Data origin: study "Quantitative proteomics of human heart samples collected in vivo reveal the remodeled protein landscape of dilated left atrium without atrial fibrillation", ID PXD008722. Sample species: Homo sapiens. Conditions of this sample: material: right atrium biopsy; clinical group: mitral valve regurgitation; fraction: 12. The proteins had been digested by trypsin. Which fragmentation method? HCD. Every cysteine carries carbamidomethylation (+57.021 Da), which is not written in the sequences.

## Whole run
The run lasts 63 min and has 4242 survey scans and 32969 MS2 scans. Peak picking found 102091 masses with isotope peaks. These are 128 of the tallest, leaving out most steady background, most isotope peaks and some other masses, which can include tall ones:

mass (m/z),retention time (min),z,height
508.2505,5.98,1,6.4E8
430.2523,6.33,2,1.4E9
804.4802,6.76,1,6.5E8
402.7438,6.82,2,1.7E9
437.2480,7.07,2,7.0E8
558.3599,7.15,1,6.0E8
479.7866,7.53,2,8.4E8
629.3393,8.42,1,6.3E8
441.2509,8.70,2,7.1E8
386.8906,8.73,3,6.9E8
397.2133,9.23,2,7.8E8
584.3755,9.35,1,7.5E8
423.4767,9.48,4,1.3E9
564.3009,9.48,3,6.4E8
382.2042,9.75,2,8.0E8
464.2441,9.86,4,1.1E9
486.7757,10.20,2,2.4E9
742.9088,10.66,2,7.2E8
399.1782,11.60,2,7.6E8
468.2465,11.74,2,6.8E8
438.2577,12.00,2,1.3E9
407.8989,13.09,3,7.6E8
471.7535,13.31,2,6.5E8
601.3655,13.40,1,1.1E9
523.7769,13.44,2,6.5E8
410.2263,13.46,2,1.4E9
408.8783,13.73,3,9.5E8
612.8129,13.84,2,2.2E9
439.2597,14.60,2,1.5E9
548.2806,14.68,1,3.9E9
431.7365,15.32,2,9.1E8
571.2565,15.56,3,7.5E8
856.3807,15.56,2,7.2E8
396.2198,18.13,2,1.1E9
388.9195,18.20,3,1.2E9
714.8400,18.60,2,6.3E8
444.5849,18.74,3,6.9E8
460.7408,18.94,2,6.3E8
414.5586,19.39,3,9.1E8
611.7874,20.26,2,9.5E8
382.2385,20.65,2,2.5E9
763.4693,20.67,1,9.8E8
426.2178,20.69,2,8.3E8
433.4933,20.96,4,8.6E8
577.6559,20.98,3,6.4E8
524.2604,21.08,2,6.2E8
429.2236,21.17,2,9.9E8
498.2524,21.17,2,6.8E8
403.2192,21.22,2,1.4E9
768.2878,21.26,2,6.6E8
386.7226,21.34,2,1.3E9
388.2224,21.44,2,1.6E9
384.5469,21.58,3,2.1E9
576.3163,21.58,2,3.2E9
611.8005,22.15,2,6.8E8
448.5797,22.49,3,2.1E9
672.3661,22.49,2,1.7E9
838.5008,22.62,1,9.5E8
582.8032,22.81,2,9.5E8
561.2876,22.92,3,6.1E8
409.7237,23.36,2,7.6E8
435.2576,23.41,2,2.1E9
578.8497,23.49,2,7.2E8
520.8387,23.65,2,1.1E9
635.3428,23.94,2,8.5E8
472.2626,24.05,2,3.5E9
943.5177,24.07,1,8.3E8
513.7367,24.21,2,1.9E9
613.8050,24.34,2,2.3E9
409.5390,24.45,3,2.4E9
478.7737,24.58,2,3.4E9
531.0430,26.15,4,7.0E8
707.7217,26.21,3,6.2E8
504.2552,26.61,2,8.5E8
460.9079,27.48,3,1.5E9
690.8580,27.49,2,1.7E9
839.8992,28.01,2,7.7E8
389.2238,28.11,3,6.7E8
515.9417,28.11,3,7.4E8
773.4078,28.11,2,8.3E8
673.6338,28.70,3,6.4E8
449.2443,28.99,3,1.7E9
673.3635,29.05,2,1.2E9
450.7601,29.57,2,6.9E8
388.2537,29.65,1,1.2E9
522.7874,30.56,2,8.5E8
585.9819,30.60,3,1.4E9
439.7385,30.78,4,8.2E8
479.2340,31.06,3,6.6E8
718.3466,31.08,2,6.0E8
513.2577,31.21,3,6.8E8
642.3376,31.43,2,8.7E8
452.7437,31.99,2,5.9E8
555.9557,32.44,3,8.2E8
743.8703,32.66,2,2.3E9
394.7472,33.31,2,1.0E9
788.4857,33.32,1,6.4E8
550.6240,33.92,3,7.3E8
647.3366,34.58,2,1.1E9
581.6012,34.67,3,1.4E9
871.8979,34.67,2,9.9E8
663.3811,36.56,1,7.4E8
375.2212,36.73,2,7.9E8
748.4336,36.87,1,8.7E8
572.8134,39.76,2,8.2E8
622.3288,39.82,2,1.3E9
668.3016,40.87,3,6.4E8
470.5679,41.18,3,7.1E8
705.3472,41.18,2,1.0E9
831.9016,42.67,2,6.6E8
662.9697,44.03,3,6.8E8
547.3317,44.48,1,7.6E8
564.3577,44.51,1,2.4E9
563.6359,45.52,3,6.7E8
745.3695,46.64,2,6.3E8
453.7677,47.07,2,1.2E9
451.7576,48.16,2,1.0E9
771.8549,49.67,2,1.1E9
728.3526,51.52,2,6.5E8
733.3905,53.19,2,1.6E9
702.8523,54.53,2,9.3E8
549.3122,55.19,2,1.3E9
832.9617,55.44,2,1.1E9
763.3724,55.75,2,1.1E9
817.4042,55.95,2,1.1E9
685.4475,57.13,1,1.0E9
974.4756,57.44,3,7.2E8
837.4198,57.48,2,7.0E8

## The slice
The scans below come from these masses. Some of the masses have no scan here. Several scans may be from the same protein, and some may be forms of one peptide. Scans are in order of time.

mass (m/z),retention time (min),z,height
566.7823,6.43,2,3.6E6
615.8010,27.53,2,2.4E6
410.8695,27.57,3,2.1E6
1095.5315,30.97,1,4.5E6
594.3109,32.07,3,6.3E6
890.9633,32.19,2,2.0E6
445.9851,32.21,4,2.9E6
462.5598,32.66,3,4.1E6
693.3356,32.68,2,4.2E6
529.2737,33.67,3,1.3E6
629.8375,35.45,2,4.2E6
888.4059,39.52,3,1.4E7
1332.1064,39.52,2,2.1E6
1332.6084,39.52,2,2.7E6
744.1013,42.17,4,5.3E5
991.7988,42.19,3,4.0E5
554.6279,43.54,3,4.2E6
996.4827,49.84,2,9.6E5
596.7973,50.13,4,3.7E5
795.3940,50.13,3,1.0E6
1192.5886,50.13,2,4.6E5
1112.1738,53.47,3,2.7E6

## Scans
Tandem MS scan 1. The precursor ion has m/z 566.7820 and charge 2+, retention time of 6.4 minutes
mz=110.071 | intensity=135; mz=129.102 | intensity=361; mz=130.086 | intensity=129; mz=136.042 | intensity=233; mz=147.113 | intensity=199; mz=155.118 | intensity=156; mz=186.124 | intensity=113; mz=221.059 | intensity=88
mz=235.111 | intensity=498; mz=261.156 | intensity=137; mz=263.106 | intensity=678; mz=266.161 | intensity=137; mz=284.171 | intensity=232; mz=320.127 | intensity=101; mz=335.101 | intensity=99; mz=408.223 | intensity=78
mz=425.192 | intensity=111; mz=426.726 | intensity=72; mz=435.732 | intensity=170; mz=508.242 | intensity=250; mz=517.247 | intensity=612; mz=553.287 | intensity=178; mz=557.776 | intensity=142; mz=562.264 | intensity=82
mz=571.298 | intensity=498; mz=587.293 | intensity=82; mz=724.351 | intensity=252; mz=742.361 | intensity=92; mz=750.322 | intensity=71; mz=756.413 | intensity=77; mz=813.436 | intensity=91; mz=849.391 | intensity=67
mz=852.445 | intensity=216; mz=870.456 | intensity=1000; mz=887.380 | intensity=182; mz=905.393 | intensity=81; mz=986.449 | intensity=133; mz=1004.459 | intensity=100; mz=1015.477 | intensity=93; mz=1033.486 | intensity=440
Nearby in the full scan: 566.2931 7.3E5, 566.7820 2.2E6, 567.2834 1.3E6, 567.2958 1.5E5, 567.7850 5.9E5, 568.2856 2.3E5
Proposed peptide: no reliable match

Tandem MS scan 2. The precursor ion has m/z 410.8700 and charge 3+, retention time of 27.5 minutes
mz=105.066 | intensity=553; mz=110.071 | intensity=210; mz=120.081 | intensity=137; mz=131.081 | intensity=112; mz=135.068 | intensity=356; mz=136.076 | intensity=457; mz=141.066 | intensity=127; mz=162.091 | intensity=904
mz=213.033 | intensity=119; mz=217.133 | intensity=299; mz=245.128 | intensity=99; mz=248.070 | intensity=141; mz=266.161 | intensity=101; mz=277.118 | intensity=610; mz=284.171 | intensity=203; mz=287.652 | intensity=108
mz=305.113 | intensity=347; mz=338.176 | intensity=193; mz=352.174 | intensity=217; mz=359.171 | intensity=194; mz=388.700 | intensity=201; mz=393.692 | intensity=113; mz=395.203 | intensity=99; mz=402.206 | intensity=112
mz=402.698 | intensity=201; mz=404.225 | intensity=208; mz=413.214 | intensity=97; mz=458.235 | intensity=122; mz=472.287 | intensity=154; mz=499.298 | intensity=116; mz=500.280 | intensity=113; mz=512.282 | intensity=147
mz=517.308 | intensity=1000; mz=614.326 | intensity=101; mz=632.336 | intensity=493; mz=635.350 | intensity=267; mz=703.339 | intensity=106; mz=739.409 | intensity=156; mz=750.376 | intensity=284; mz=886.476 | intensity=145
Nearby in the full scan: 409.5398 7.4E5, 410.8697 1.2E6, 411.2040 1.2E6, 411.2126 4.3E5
Proposed peptide: SCPFNIVEHK (fairly confident)
Fragment annotation:
  110.07 imm(H)
  120.08 imm(F)
  248.07 b2
  266.16 y2-H2O
  284.17 y2
  395.20 y3-H2O
  413.21 y3
  512.28 y4
  739.41 y6
  886.48 y7

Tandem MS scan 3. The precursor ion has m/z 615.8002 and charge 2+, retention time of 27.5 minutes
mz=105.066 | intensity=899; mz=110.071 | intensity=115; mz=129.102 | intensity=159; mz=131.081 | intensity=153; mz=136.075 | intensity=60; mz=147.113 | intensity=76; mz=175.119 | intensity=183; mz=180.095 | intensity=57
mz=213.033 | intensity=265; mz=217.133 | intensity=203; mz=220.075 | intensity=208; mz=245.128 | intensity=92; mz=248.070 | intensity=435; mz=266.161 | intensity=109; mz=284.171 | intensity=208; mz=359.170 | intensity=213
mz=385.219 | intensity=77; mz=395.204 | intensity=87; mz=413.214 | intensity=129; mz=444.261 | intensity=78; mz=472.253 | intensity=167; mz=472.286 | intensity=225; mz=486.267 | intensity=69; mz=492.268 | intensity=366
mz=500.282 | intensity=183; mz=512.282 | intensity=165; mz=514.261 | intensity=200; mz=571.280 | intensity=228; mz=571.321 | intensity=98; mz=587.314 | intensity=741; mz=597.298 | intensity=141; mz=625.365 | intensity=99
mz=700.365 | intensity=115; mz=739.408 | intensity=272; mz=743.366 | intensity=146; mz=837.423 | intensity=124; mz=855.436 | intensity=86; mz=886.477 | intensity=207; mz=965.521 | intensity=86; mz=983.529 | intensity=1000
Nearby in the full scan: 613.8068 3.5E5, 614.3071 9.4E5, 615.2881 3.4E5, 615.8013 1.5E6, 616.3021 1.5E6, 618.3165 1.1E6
Same neutral mass as scan 2, in a different charge state and at about the same time. Recurring here: scan 2's b2, y2, y3, y4, y6 and y7.
Proposed peptide: SCPFNIVEHK (confident)
Fragment annotation:
  110.07 imm(H)
  129.10 y1-H2O
  147.11 y1
  217.13 int. PF-CO
  220.08 a2
  245.13 int. PF
  248.07 b2
  266.16 y2-H2O
  284.17 y2
  359.17 int. PFN
  395.20 y3-H2O
  413.21 y3
  472.25 int. PFNI
  492.27 y8++
  512.28 y4
  571.32 int. PFNIV
  625.37 y5
  700.37 int. PFNIVE
  739.41 y6
  886.48 y7
  965.52 y8-H2O
  983.53 y8

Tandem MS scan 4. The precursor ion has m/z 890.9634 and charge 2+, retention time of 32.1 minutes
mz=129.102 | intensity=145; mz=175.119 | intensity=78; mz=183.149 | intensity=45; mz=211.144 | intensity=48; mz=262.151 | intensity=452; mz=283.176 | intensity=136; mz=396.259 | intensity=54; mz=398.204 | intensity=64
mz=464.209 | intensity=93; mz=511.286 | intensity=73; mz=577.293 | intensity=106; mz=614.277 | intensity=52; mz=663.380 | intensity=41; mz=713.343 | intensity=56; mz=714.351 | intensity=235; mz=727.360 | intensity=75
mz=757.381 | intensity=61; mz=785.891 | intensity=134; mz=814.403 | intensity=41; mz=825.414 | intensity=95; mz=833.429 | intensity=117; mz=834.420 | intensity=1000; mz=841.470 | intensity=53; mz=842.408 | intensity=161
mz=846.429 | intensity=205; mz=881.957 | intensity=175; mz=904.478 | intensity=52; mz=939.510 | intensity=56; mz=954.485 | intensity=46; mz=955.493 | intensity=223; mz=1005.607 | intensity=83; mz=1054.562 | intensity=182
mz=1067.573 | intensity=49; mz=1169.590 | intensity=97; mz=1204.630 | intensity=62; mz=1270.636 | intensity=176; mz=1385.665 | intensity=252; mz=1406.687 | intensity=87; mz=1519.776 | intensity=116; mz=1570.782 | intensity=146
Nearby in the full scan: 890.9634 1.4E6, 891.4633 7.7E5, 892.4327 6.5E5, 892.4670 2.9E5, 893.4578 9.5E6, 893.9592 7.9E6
Proposed peptide: IPGKDTDVLQHLSDSR (confident)
Fragment annotation:
  175.12 y1
  183.15 a2
  211.14 b2
  262.15 y2
  283.18 int. PGK
  396.26 b4
  398.20 int. PGKD
  464.21 y4
  511.29 b5
  577.29 y5
  614.28 int. PGKDTD
  714.35 y6
  727.36 b7
  757.38 y13++
  785.89 y14++
  825.41 y15-H2O++
  834.42 y15++
  842.41 y7
  881.96 parent-H2O++
  939.51 b9
  955.49 y8
  1054.56 y9
  1067.57 b10
  1169.59 y10
  1204.63 b11
  1270.64 y11
  1385.67 y12
  1519.78 b14
  1570.78 y14

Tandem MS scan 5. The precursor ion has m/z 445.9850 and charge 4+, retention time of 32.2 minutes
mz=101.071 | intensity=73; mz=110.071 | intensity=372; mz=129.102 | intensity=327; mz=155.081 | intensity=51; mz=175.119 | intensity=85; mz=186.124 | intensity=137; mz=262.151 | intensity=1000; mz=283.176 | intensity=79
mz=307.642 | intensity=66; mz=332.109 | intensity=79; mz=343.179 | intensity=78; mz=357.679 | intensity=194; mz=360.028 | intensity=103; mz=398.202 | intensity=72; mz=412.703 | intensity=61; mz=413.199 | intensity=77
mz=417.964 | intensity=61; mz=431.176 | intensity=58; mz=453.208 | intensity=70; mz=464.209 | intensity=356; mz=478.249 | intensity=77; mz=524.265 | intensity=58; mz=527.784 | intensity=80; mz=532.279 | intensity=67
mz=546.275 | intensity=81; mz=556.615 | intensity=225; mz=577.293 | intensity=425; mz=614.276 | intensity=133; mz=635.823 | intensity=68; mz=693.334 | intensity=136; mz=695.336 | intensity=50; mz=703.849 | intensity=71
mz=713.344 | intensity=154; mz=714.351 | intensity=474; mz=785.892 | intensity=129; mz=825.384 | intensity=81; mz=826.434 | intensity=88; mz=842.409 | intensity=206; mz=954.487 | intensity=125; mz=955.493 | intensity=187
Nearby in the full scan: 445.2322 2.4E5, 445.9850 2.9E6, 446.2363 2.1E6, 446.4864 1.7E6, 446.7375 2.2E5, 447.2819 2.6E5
The same neutral mass as scan 4, at another charge and at about the same time. Recurring here: that scan's y1, y2, y4, y5, y6, y7, y8 and y14++.
Proposed peptide: IPGKDTDVLQHLSDSR (confident)
Fragment annotation:
  101.07 imm(Q)
  110.07 imm(H)
  155.08 int. PG
  175.12 y1
  186.12 int. GK
  262.15 y2
  283.18 int. PGK
  332.11 int. DTD
  357.68 y6++
  398.20 int. PGKD
  412.70 y7-H2O++
  413.20 y7-NH3++
  431.18 int. DTDV
  453.21 int. HLSD
  464.21 y4
  478.25 y8++
  524.27 y14+++
  527.78 y9++
  556.62 y15+++
  577.29 y5
  614.28 int. PGKDTD
  635.82 y11++
  693.33 y12++
  714.35 y6
  785.89 y14++
  825.38 y7-NH3
  826.43 b8
  842.41 y7
  955.49 y8

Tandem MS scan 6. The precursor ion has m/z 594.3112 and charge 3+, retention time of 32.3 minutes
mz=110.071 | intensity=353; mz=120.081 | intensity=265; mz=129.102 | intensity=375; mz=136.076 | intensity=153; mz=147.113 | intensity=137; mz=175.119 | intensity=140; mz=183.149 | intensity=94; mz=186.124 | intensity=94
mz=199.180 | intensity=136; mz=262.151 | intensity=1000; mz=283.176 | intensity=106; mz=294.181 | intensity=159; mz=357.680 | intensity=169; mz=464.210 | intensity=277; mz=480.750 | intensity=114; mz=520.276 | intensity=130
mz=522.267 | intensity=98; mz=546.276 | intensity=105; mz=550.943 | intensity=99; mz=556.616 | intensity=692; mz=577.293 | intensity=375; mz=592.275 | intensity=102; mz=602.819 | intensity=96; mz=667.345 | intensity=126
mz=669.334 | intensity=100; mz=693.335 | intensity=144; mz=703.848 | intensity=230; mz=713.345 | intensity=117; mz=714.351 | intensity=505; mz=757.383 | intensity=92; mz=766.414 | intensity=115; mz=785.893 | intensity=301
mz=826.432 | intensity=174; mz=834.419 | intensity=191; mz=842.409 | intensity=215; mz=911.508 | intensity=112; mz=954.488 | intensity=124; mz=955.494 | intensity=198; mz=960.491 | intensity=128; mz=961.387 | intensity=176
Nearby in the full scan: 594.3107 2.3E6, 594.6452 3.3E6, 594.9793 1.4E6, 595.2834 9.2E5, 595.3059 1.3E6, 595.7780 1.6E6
The same neutral mass as scan 4, in a different charge state and at about the same time. Recurring here: that scan's y4, y5, y6, y7, y8, y13++, y14++ and y15++.
Proposed peptide: IPGKDTDVLQHLSDSR (confident)
Fragment annotation:
  110.07 imm(H)
  175.12 y1
  183.15 a2
  186.12 int. GK
  262.15 y2
  283.18 int. PGK
  357.68 y6++
  464.21 y4
  556.62 y15+++
  577.29 y5
  602.82 b11++
  693.34 y12++
  714.35 y6
  757.38 y13++
  785.89 y14++
  826.43 b8
  834.42 y15++
  842.41 y7
  955.49 y8

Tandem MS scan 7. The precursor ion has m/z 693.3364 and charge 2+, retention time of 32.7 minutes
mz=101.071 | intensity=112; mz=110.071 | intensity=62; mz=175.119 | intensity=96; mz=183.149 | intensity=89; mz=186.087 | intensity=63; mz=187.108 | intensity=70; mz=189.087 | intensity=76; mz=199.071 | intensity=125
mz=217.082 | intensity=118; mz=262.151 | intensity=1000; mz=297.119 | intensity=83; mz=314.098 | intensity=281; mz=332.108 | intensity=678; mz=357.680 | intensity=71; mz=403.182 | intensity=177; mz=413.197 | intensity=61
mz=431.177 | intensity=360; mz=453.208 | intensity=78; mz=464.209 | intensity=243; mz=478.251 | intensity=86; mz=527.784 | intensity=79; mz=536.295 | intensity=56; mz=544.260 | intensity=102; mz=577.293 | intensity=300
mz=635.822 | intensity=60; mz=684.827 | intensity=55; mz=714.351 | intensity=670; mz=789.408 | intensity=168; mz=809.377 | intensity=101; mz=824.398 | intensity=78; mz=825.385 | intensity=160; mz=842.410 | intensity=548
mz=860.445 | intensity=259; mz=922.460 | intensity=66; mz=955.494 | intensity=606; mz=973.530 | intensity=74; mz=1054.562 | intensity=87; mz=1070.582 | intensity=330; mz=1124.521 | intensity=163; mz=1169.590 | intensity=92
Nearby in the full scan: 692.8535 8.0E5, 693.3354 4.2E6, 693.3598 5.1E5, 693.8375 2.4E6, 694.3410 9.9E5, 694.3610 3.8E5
Compared with scan 5, this peptide measures about 395.25 Da lighter. The peaks in common include that scan's y5, y6, y6++, y7, y8, y8++, y9++ and y11++. Moved by the same mass: that scan's b8 to 431.18 (b4 here).
Proposed peptide: DTDVLQHLSDSR (confident)
Fragment annotation:
  101.07 imm(Q)
  110.07 imm(H)
  175.12 y1
  189.09 a2
  199.07 b2-H2O
  217.08 b2
  262.15 y2
  314.10 b3-H2O
  332.11 b3
  357.68 y6++
  403.18 a4
  413.20 y7-NH3++
  431.18 b4
  453.21 int. HLSD
  464.21 y4
  478.25 y8++
  527.78 y9++
  544.26 b5
  577.29 y5
  635.82 y11++
  684.83 parent-NH3++
  714.35 y6
  809.38 b7
  824.40 y7-H2O
  825.39 y7-NH3
  842.41 y7
  922.46 b8
  955.49 y8
  1054.56 y9
  1124.52 b10
  1169.59 y10
Likely also present: EGQPLAGEEVSIR, charge 2, m/z 692.86; its peaks: y7 789.41, y8 860.45, y9 973.53, y10 1070.58

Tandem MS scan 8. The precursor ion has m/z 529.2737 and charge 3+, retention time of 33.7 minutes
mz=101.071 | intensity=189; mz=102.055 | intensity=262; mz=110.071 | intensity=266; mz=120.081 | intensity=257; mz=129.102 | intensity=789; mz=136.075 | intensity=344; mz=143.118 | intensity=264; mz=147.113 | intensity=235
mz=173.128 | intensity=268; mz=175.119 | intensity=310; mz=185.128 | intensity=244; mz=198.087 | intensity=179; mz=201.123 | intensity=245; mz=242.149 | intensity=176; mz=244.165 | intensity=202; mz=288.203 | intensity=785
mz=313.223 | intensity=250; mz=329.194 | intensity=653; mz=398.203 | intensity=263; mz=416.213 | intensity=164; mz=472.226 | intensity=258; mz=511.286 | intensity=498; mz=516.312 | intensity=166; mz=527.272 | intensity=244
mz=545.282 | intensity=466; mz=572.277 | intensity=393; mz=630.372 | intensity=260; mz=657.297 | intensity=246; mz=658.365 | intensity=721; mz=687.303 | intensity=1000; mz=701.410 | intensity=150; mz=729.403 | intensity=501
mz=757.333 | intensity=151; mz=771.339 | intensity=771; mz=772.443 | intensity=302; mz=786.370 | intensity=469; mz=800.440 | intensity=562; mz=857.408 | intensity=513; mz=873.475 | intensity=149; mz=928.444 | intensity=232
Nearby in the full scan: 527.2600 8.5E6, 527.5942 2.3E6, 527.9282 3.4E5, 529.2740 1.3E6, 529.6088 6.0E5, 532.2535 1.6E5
Proposed peptide: RFPGSLAAVDQDGPR (confident)
Fragment annotation:
  101.07 imm(Q)
  120.08 imm(F)
  173.13 int. SL-CO
  175.12 y1
  185.13 int. LA
  201.12 int. SL
  242.15 int. AAV
  329.19 y3
  527.27 b5-H2O
  545.28 b5
  572.28 y5
  630.37 a6
  658.37 b6
  687.30 y6
  701.41 a7
  729.40 b7
  772.44 a8
  786.37 y7
  800.44 b8
  857.41 y8
  928.44 y9

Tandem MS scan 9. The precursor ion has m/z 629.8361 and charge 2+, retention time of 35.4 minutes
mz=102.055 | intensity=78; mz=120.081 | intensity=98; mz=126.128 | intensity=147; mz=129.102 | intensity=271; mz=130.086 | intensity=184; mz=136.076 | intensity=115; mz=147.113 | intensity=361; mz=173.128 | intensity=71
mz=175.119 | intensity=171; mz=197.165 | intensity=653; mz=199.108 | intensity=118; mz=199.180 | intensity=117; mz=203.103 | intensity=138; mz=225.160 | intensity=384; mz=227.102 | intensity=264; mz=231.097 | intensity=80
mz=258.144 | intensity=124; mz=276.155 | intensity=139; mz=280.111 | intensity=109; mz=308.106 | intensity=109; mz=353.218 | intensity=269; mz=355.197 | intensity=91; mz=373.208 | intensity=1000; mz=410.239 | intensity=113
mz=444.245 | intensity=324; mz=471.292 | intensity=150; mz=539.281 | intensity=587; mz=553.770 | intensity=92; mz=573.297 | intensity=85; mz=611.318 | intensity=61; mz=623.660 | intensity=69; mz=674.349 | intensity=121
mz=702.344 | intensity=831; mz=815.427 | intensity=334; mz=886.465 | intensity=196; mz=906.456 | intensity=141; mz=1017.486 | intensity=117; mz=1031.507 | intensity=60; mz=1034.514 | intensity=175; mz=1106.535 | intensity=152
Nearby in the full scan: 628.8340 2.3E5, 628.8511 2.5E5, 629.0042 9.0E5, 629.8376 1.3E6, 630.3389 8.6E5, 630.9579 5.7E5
Proposed peptide: LKVSENSQPEK (fairly confident)
Fragment annotation:
  102.06 imm(E)
  129.10 y1-H2O
  130.09 y1-NH3
  147.11 y1
  199.11 int. PE-CO
  225.16 b2-NH3
  227.10 int. PE
  258.14 y2-H2O
  276.16 y2
  355.20 y3-H2O
  373.21 y3
  444.25 int. KVSE
  573.30 y10++
  702.34 y6
  886.47 b8
  1017.49 y9

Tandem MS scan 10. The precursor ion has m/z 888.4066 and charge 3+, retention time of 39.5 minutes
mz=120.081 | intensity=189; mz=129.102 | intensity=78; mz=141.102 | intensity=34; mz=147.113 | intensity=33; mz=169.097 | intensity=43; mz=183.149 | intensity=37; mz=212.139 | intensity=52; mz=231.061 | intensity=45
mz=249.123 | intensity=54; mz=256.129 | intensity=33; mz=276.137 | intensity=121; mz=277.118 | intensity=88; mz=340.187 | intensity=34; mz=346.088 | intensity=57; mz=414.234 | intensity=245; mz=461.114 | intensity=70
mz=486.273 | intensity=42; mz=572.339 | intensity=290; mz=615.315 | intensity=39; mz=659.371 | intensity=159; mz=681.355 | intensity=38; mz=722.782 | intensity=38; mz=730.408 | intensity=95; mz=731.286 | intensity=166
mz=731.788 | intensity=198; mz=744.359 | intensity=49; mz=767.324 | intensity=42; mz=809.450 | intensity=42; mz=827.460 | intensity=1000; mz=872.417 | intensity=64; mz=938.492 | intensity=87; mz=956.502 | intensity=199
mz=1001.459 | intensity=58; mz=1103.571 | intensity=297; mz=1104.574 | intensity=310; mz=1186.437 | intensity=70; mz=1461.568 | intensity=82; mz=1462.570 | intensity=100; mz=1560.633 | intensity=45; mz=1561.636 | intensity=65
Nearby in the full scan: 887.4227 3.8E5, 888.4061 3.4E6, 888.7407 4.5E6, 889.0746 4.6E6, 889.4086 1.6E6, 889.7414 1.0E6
Proposed peptide: M[Oxidation]KPIEEGAEDDDDVFEPASPNTLK (confident)
Fragment annotation:
  120.08 imm(F)
  129.10 y1-H2O
  141.10 int. PA-CO
  147.11 y1
  169.10 int. PA
  212.14 b2-CH4SO
  231.06 int. DD
  249.12 int. FE-CO
  256.13 int. PAS
  276.14 b2
  277.12 int. FE
  340.19 int. PIE
  346.09 int. DDD
  414.23 y8++
  461.11 int. DDDD
  486.27 b4
  572.34 y5
  615.32 b5
  659.37 y6
  730.41 y7
  731.29 b13++
  731.79 b13++ iso1
  744.36 b6
  809.45 y8-H2O
  827.46 y8
  872.42 b8
  938.49 y9-H2O
  956.50 y9
  1001.46 b9
  1103.57 y10
  1104.57 y10 iso1
  1461.57 b13
  1462.57 b13 iso1
  1560.63 b14
  1561.64 b14 iso1

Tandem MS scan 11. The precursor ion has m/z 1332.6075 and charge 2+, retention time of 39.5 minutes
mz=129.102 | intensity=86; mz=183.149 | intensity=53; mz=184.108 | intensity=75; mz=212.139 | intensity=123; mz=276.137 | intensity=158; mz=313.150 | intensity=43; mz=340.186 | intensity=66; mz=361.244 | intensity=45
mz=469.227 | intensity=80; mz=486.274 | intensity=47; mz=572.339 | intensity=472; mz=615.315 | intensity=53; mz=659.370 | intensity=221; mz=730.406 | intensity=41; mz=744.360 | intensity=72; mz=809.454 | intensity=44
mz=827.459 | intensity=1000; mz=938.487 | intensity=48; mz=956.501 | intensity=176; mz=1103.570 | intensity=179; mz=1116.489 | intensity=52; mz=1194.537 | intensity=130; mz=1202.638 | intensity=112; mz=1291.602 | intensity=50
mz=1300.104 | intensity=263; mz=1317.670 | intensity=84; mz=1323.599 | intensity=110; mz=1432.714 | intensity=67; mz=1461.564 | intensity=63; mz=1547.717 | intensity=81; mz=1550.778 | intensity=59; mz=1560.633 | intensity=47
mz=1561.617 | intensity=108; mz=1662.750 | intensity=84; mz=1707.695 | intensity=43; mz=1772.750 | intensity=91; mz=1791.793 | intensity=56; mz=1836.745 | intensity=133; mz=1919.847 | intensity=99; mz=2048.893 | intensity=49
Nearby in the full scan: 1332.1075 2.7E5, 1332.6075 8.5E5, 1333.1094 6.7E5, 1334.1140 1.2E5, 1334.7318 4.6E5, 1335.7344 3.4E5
Proposed peptide: M[Oxidation]KPIEEGAEDDDDVFEPASPNTLK isolated at M+1 (confident)
Fragment annotation:
  129.10 y1-H2O
  212.14 b2-CH4SO
  276.14 b2
  313.15 int. PNT
  340.19 int. PIE
  361.24 y3
  469.23 int. PIEE
  486.27 b4
  572.34 y5
  615.32 b5
  659.37 y6
  730.41 y7
  744.36 b6
  809.45 y8-H2O
  827.46 y8
  938.49 y9-H2O
  956.50 y9
  1103.57 y10
  1116.49 b10
  1194.54 y22++
  1202.64 y11
  1300.10 parent-CH4SO++
  1317.67 y12
  1323.60 parent-NH3++
  1461.56 b13
  1547.72 y14
  1560.63 b14
  1662.75 y15
  1707.70 b15
  1772.75 b16-CH4SO
  1791.79 y16
  1836.75 b16
  1919.85 y18
  2048.89 y19

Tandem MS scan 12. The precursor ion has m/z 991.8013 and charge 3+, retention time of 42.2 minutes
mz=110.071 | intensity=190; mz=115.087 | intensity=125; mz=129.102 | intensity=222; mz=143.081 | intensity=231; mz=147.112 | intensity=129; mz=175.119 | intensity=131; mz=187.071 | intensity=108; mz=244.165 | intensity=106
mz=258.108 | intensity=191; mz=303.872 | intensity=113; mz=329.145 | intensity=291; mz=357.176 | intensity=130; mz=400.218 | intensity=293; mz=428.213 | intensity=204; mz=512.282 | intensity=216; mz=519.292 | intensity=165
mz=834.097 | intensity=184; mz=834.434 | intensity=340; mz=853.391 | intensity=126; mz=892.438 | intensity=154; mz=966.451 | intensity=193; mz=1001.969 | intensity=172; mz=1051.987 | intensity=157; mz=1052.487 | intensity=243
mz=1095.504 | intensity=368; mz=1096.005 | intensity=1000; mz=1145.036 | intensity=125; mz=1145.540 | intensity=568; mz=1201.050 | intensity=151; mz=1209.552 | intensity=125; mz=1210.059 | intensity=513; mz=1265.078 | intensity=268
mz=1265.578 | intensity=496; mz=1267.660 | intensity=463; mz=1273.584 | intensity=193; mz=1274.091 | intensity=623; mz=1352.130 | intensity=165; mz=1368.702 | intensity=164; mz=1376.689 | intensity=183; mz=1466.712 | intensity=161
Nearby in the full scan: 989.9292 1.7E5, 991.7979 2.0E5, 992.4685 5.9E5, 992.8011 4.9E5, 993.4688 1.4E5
Proposed peptide: AAEGVQEVSTACTWN[Deamidated]GRPCSLSVHIDK (fairly confident)
Fragment annotation:
  110.07 imm(H)
  115.09 a2
  129.10 y1-H2O
  143.08 b2
  147.11 y1
  258.11 int. AEG
  329.15 b4
  357.18 int. VQE
  400.22 a5
  428.21 b5
  512.28 y4
  1051.99 y18++
  1052.49 y18++ iso1
  1095.50 y19++
  1145.04 y20++
  1201.05 y21-NH3++
  1209.55 y21++
  1265.08 y22-NH3++
  1265.58 y22-NH3++ iso1
  1273.58 y22++
  1368.70 y12
  1466.71 y13-NH3

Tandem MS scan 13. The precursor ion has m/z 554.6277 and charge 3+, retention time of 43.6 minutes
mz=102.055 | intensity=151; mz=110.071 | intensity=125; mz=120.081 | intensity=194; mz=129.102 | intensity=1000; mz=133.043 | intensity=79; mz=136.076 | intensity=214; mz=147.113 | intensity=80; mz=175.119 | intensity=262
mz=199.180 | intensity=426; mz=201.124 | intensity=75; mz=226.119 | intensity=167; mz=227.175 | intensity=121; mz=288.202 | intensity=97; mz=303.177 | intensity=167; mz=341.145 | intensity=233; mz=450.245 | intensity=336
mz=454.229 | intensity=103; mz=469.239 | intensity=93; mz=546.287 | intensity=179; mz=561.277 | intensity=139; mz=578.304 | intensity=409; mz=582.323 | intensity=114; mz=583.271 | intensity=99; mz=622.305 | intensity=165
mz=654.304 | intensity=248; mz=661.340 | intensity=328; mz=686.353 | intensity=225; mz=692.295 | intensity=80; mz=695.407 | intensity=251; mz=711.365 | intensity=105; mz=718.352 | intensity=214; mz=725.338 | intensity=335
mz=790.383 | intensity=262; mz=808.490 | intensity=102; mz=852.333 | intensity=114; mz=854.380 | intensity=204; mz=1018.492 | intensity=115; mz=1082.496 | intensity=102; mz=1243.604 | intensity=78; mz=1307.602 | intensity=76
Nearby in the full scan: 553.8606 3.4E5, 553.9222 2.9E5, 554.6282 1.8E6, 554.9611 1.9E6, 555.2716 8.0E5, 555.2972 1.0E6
Proposed peptide: LLKPQDLEM[Oxidation]QFQR (confident)
Fragment annotation:
  102.06 imm(E)
  120.08 imm(F)
  175.12 y1
  199.18 a2
  226.12 int. PQ
  227.18 b2
  303.18 y2
  341.15 int. PQD
  450.25 y3
  454.23 int. PQDL
  469.24 int. KPQD
  561.28 y4-NH3
  578.30 y4
  583.27 int. PQDLE
  622.31 y10-CH4SO++
  654.30 y10++
  661.34 y5-CH4SO
  686.35 y11-CH4SO++
  695.41 b6
  718.35 y11++
  725.34 y5
  790.38 y6-CH4SO
  808.49 b7
  854.38 y6
  1018.49 y8-CH4SO
  1082.50 y8
  1243.60 y10-CH4SO
  1307.60 y10

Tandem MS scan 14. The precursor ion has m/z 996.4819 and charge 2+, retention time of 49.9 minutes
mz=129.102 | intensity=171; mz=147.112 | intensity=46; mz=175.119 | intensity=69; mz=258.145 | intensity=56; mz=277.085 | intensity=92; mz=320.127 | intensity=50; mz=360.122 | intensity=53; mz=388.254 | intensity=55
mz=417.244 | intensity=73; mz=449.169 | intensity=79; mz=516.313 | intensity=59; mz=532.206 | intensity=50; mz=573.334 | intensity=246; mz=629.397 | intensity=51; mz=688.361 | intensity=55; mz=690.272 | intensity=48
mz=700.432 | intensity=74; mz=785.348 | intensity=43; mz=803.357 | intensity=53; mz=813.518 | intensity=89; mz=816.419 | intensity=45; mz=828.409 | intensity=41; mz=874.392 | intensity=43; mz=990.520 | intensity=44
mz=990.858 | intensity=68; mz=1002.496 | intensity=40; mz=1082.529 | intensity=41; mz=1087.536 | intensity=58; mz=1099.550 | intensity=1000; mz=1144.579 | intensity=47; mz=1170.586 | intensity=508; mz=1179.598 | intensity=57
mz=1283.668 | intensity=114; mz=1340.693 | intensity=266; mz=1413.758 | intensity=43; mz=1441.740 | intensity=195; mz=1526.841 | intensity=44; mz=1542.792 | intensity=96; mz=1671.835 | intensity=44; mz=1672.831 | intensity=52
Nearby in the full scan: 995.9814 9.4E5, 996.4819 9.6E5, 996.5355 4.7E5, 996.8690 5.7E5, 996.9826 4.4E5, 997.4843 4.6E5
Proposed peptide: TAM[Oxidation]ETTGLAPWQDGVLER isolated at M+1 (confident)
Fragment annotation:
  175.12 y1
  277.09 int. M[Oxidation]E
  320.13 b3
  417.24 y3
  449.17 b4
  516.31 y4
  532.21 b5-H2O
  573.33 y5
  688.36 y6
  690.27 b7-H2O
  803.36 b8-H2O
  816.42 y7
  828.41 b9-CH4SO
  874.39 b9-H2O
  1002.50 y8
  1082.53 y9-NH3
  1099.55 y9
  1170.59 y10
  1283.67 y11
  1340.69 y12
  1441.74 y13
  1542.79 y14
  1671.84 y15
  1672.83 y15 iso1

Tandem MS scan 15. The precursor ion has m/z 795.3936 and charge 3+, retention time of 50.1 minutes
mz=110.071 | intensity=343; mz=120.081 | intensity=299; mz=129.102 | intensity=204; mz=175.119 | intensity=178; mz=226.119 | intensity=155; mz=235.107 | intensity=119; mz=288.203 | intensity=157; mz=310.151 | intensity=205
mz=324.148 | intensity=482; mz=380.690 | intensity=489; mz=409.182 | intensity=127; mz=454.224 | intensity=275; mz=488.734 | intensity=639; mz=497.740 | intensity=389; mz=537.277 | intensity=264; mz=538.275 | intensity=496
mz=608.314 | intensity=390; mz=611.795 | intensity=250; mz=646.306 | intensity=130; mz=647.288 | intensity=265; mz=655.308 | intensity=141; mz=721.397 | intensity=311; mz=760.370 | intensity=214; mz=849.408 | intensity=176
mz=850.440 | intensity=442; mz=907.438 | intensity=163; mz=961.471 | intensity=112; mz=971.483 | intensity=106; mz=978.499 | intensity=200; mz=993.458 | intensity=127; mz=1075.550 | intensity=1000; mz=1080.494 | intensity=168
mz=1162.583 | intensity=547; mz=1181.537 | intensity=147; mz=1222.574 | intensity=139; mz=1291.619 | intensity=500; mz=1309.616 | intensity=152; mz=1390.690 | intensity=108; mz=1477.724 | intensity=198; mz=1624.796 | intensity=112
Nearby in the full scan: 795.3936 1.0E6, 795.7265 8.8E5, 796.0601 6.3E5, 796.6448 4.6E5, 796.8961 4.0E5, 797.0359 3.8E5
Proposed peptide: HGVDTHLFSVESPQELAAW[Trp->Kynurenin]TR (fairly confident)
Fragment annotation:
  110.07 imm(H)
  120.08 imm(F)
  175.12 y1
  226.12 int. PQ
  235.11 int. FS
  324.15 b6++
  380.69 b7++
  409.18 b4
  454.22 b8++
  488.73 b9-H2O++
  497.74 b9++
  537.28 y4
  538.28 y9++
  608.31 y5
  611.80 b11++
  647.29 b6
  655.31 b12++
  721.40 y6
  760.37 b7
  850.44 y7
  907.44 b8
  961.47 y8-NH3
  978.50 y8
  1075.55 y9
  1162.58 y10
  1222.57 b11
  1291.62 y11
  1309.62 b12
  1390.69 y12
  1477.72 y13
  1624.80 y14

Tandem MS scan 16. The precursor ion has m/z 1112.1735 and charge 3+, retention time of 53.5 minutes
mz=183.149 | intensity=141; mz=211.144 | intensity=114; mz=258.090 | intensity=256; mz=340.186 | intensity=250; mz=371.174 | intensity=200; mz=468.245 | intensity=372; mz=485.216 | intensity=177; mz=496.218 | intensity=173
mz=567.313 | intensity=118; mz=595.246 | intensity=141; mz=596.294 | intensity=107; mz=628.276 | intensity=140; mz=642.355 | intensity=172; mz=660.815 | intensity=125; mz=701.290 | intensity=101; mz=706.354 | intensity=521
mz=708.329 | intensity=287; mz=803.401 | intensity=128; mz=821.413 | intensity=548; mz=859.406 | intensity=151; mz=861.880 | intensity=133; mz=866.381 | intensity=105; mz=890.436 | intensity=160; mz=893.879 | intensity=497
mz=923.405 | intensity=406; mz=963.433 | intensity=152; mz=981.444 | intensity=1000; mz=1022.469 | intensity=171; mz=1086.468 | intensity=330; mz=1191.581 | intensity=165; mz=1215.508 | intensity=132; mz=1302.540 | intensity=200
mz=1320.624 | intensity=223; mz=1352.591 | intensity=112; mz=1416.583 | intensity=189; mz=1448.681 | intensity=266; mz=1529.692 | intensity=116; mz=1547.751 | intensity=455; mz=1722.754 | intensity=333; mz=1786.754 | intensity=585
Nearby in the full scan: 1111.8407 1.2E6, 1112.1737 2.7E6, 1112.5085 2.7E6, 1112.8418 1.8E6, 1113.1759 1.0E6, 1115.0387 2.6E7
Proposed peptide: EAEHQLLCPLEQVPCLNSEYGCPLSM[Oxidation]SR isolated at M+1 (confident)
Fragment annotation:
  183.15 int. PL-CO
  211.14 int. PL
  258.09 int. CP
  340.19 int. PLE
  371.17 int. LCP
  468.25 int. PLEQ
  485.22 int. QVPC
  496.22 y4
  567.31 int. PLEQV
  595.25 b5
  596.29 b10++
  642.36 y6-CH4SO
  660.82 b11++
  701.29 int. PCLNSE
  706.35 y6
  708.33 b6
  803.40 b7-H2O
  821.41 b7
  859.41 y8-CH4SO
  861.88 y15-CH4SO++
  866.38 y7
  893.88 y15++
  923.41 y8
  963.43 b8-H2O
  981.44 b8
  1022.47 y9-CH4SO
  1086.47 y9
  1191.58 b10
  1215.51 y10
  1302.54 y11
  1320.62 b11
  1352.59 y12-CH4SO
  1416.58 y12
  1448.68 b12
  1547.75 b13
  1722.75 y15-CH4SO
  1786.75 y15

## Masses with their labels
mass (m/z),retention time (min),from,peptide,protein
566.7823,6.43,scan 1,unknown,-
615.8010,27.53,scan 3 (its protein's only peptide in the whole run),SCPFNIVEHK,FBXO40 (rests on one peptide)
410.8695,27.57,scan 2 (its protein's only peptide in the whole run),SCPFNIVEHK,FBXO40 (rests on one peptide)
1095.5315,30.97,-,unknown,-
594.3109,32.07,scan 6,IPGKDTDVLQHLSDSR,CPT1B
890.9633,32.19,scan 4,IPGKDTDVLQHLSDSR,CPT1B
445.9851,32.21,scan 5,IPGKDTDVLQHLSDSR,CPT1B
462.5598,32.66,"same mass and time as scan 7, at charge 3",DTDVLQHLSDSR,CPT1B
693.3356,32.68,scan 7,DTDVLQHLSDSR,CPT1B
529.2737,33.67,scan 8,RFPGSLAAVDQDGPR,NUDT14
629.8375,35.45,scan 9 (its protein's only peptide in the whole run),LKVSENSQPEK,POTEB2 (or a close relative) (rests on one peptide)
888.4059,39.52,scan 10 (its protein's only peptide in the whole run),M[Oxidation]KPIEEGAEDDDDVFEPASPNTLK,POPDC1 (rests on one peptide)
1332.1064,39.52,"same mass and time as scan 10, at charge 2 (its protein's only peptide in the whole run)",M[Oxidation]KPIEEGAEDDDDVFEPASPNTLK,POPDC1 (rests on one peptide)
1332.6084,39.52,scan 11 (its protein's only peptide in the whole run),M[Oxidation]KPIEEGAEDDDDVFEPASPNTLK isolated at M+1,POPDC1 (rests on one peptide)
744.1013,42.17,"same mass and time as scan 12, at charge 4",AAEGVQEVSTACTWN[Deamidated]GRPCSLSVHIDK,SNTA1
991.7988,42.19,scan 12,AAEGVQEVSTACTWN[Deamidated]GRPCSLSVHIDK,SNTA1
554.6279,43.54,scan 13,LLKPQDLEM[Oxidation]QFQR,CPT1B
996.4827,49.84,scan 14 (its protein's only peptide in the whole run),TAM[Oxidation]ETTGLAPWQDGVLER isolated at M+1,FBXO40 (rests on one peptide)
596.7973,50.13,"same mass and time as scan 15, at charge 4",HGVDTHLFSVESPQELAAW[Trp->Kynurenin]TR,SNTA1
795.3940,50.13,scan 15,HGVDTHLFSVESPQELAAW[Trp->Kynurenin]TR,SNTA1
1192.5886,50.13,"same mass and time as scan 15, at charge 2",HGVDTHLFSVESPQELAAW[Trp->Kynurenin]TR,SNTA1
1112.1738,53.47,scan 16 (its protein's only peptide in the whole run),EAEHQLLCPLEQVPCLNSEYGCPLSM[Oxidation]SR isolated at M+1,FBXO40 (rests on one peptide)

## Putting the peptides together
- Scans 2, 3, 14 and 16: 3 peptides of F-box only protein 40 (FBXO40, Q9UH90). These scans cover residues 51-78, 280-297 and 666-675 of its 709 residues.
- Scans 4, 5, 6, 7 and 13: 3 peptides of Carnitine O-palmitoyltransferase 1, muscle isoform (CPT1B, Q92523). These scans cover residues 318-333 and 354-366 of its 772 residues.
- Scans 12 and 15: 2 peptides of Alpha-1-syntrophin (SNTA1, Q13424). These scans cover residues 374-394 and 403-429 of its 505 residues.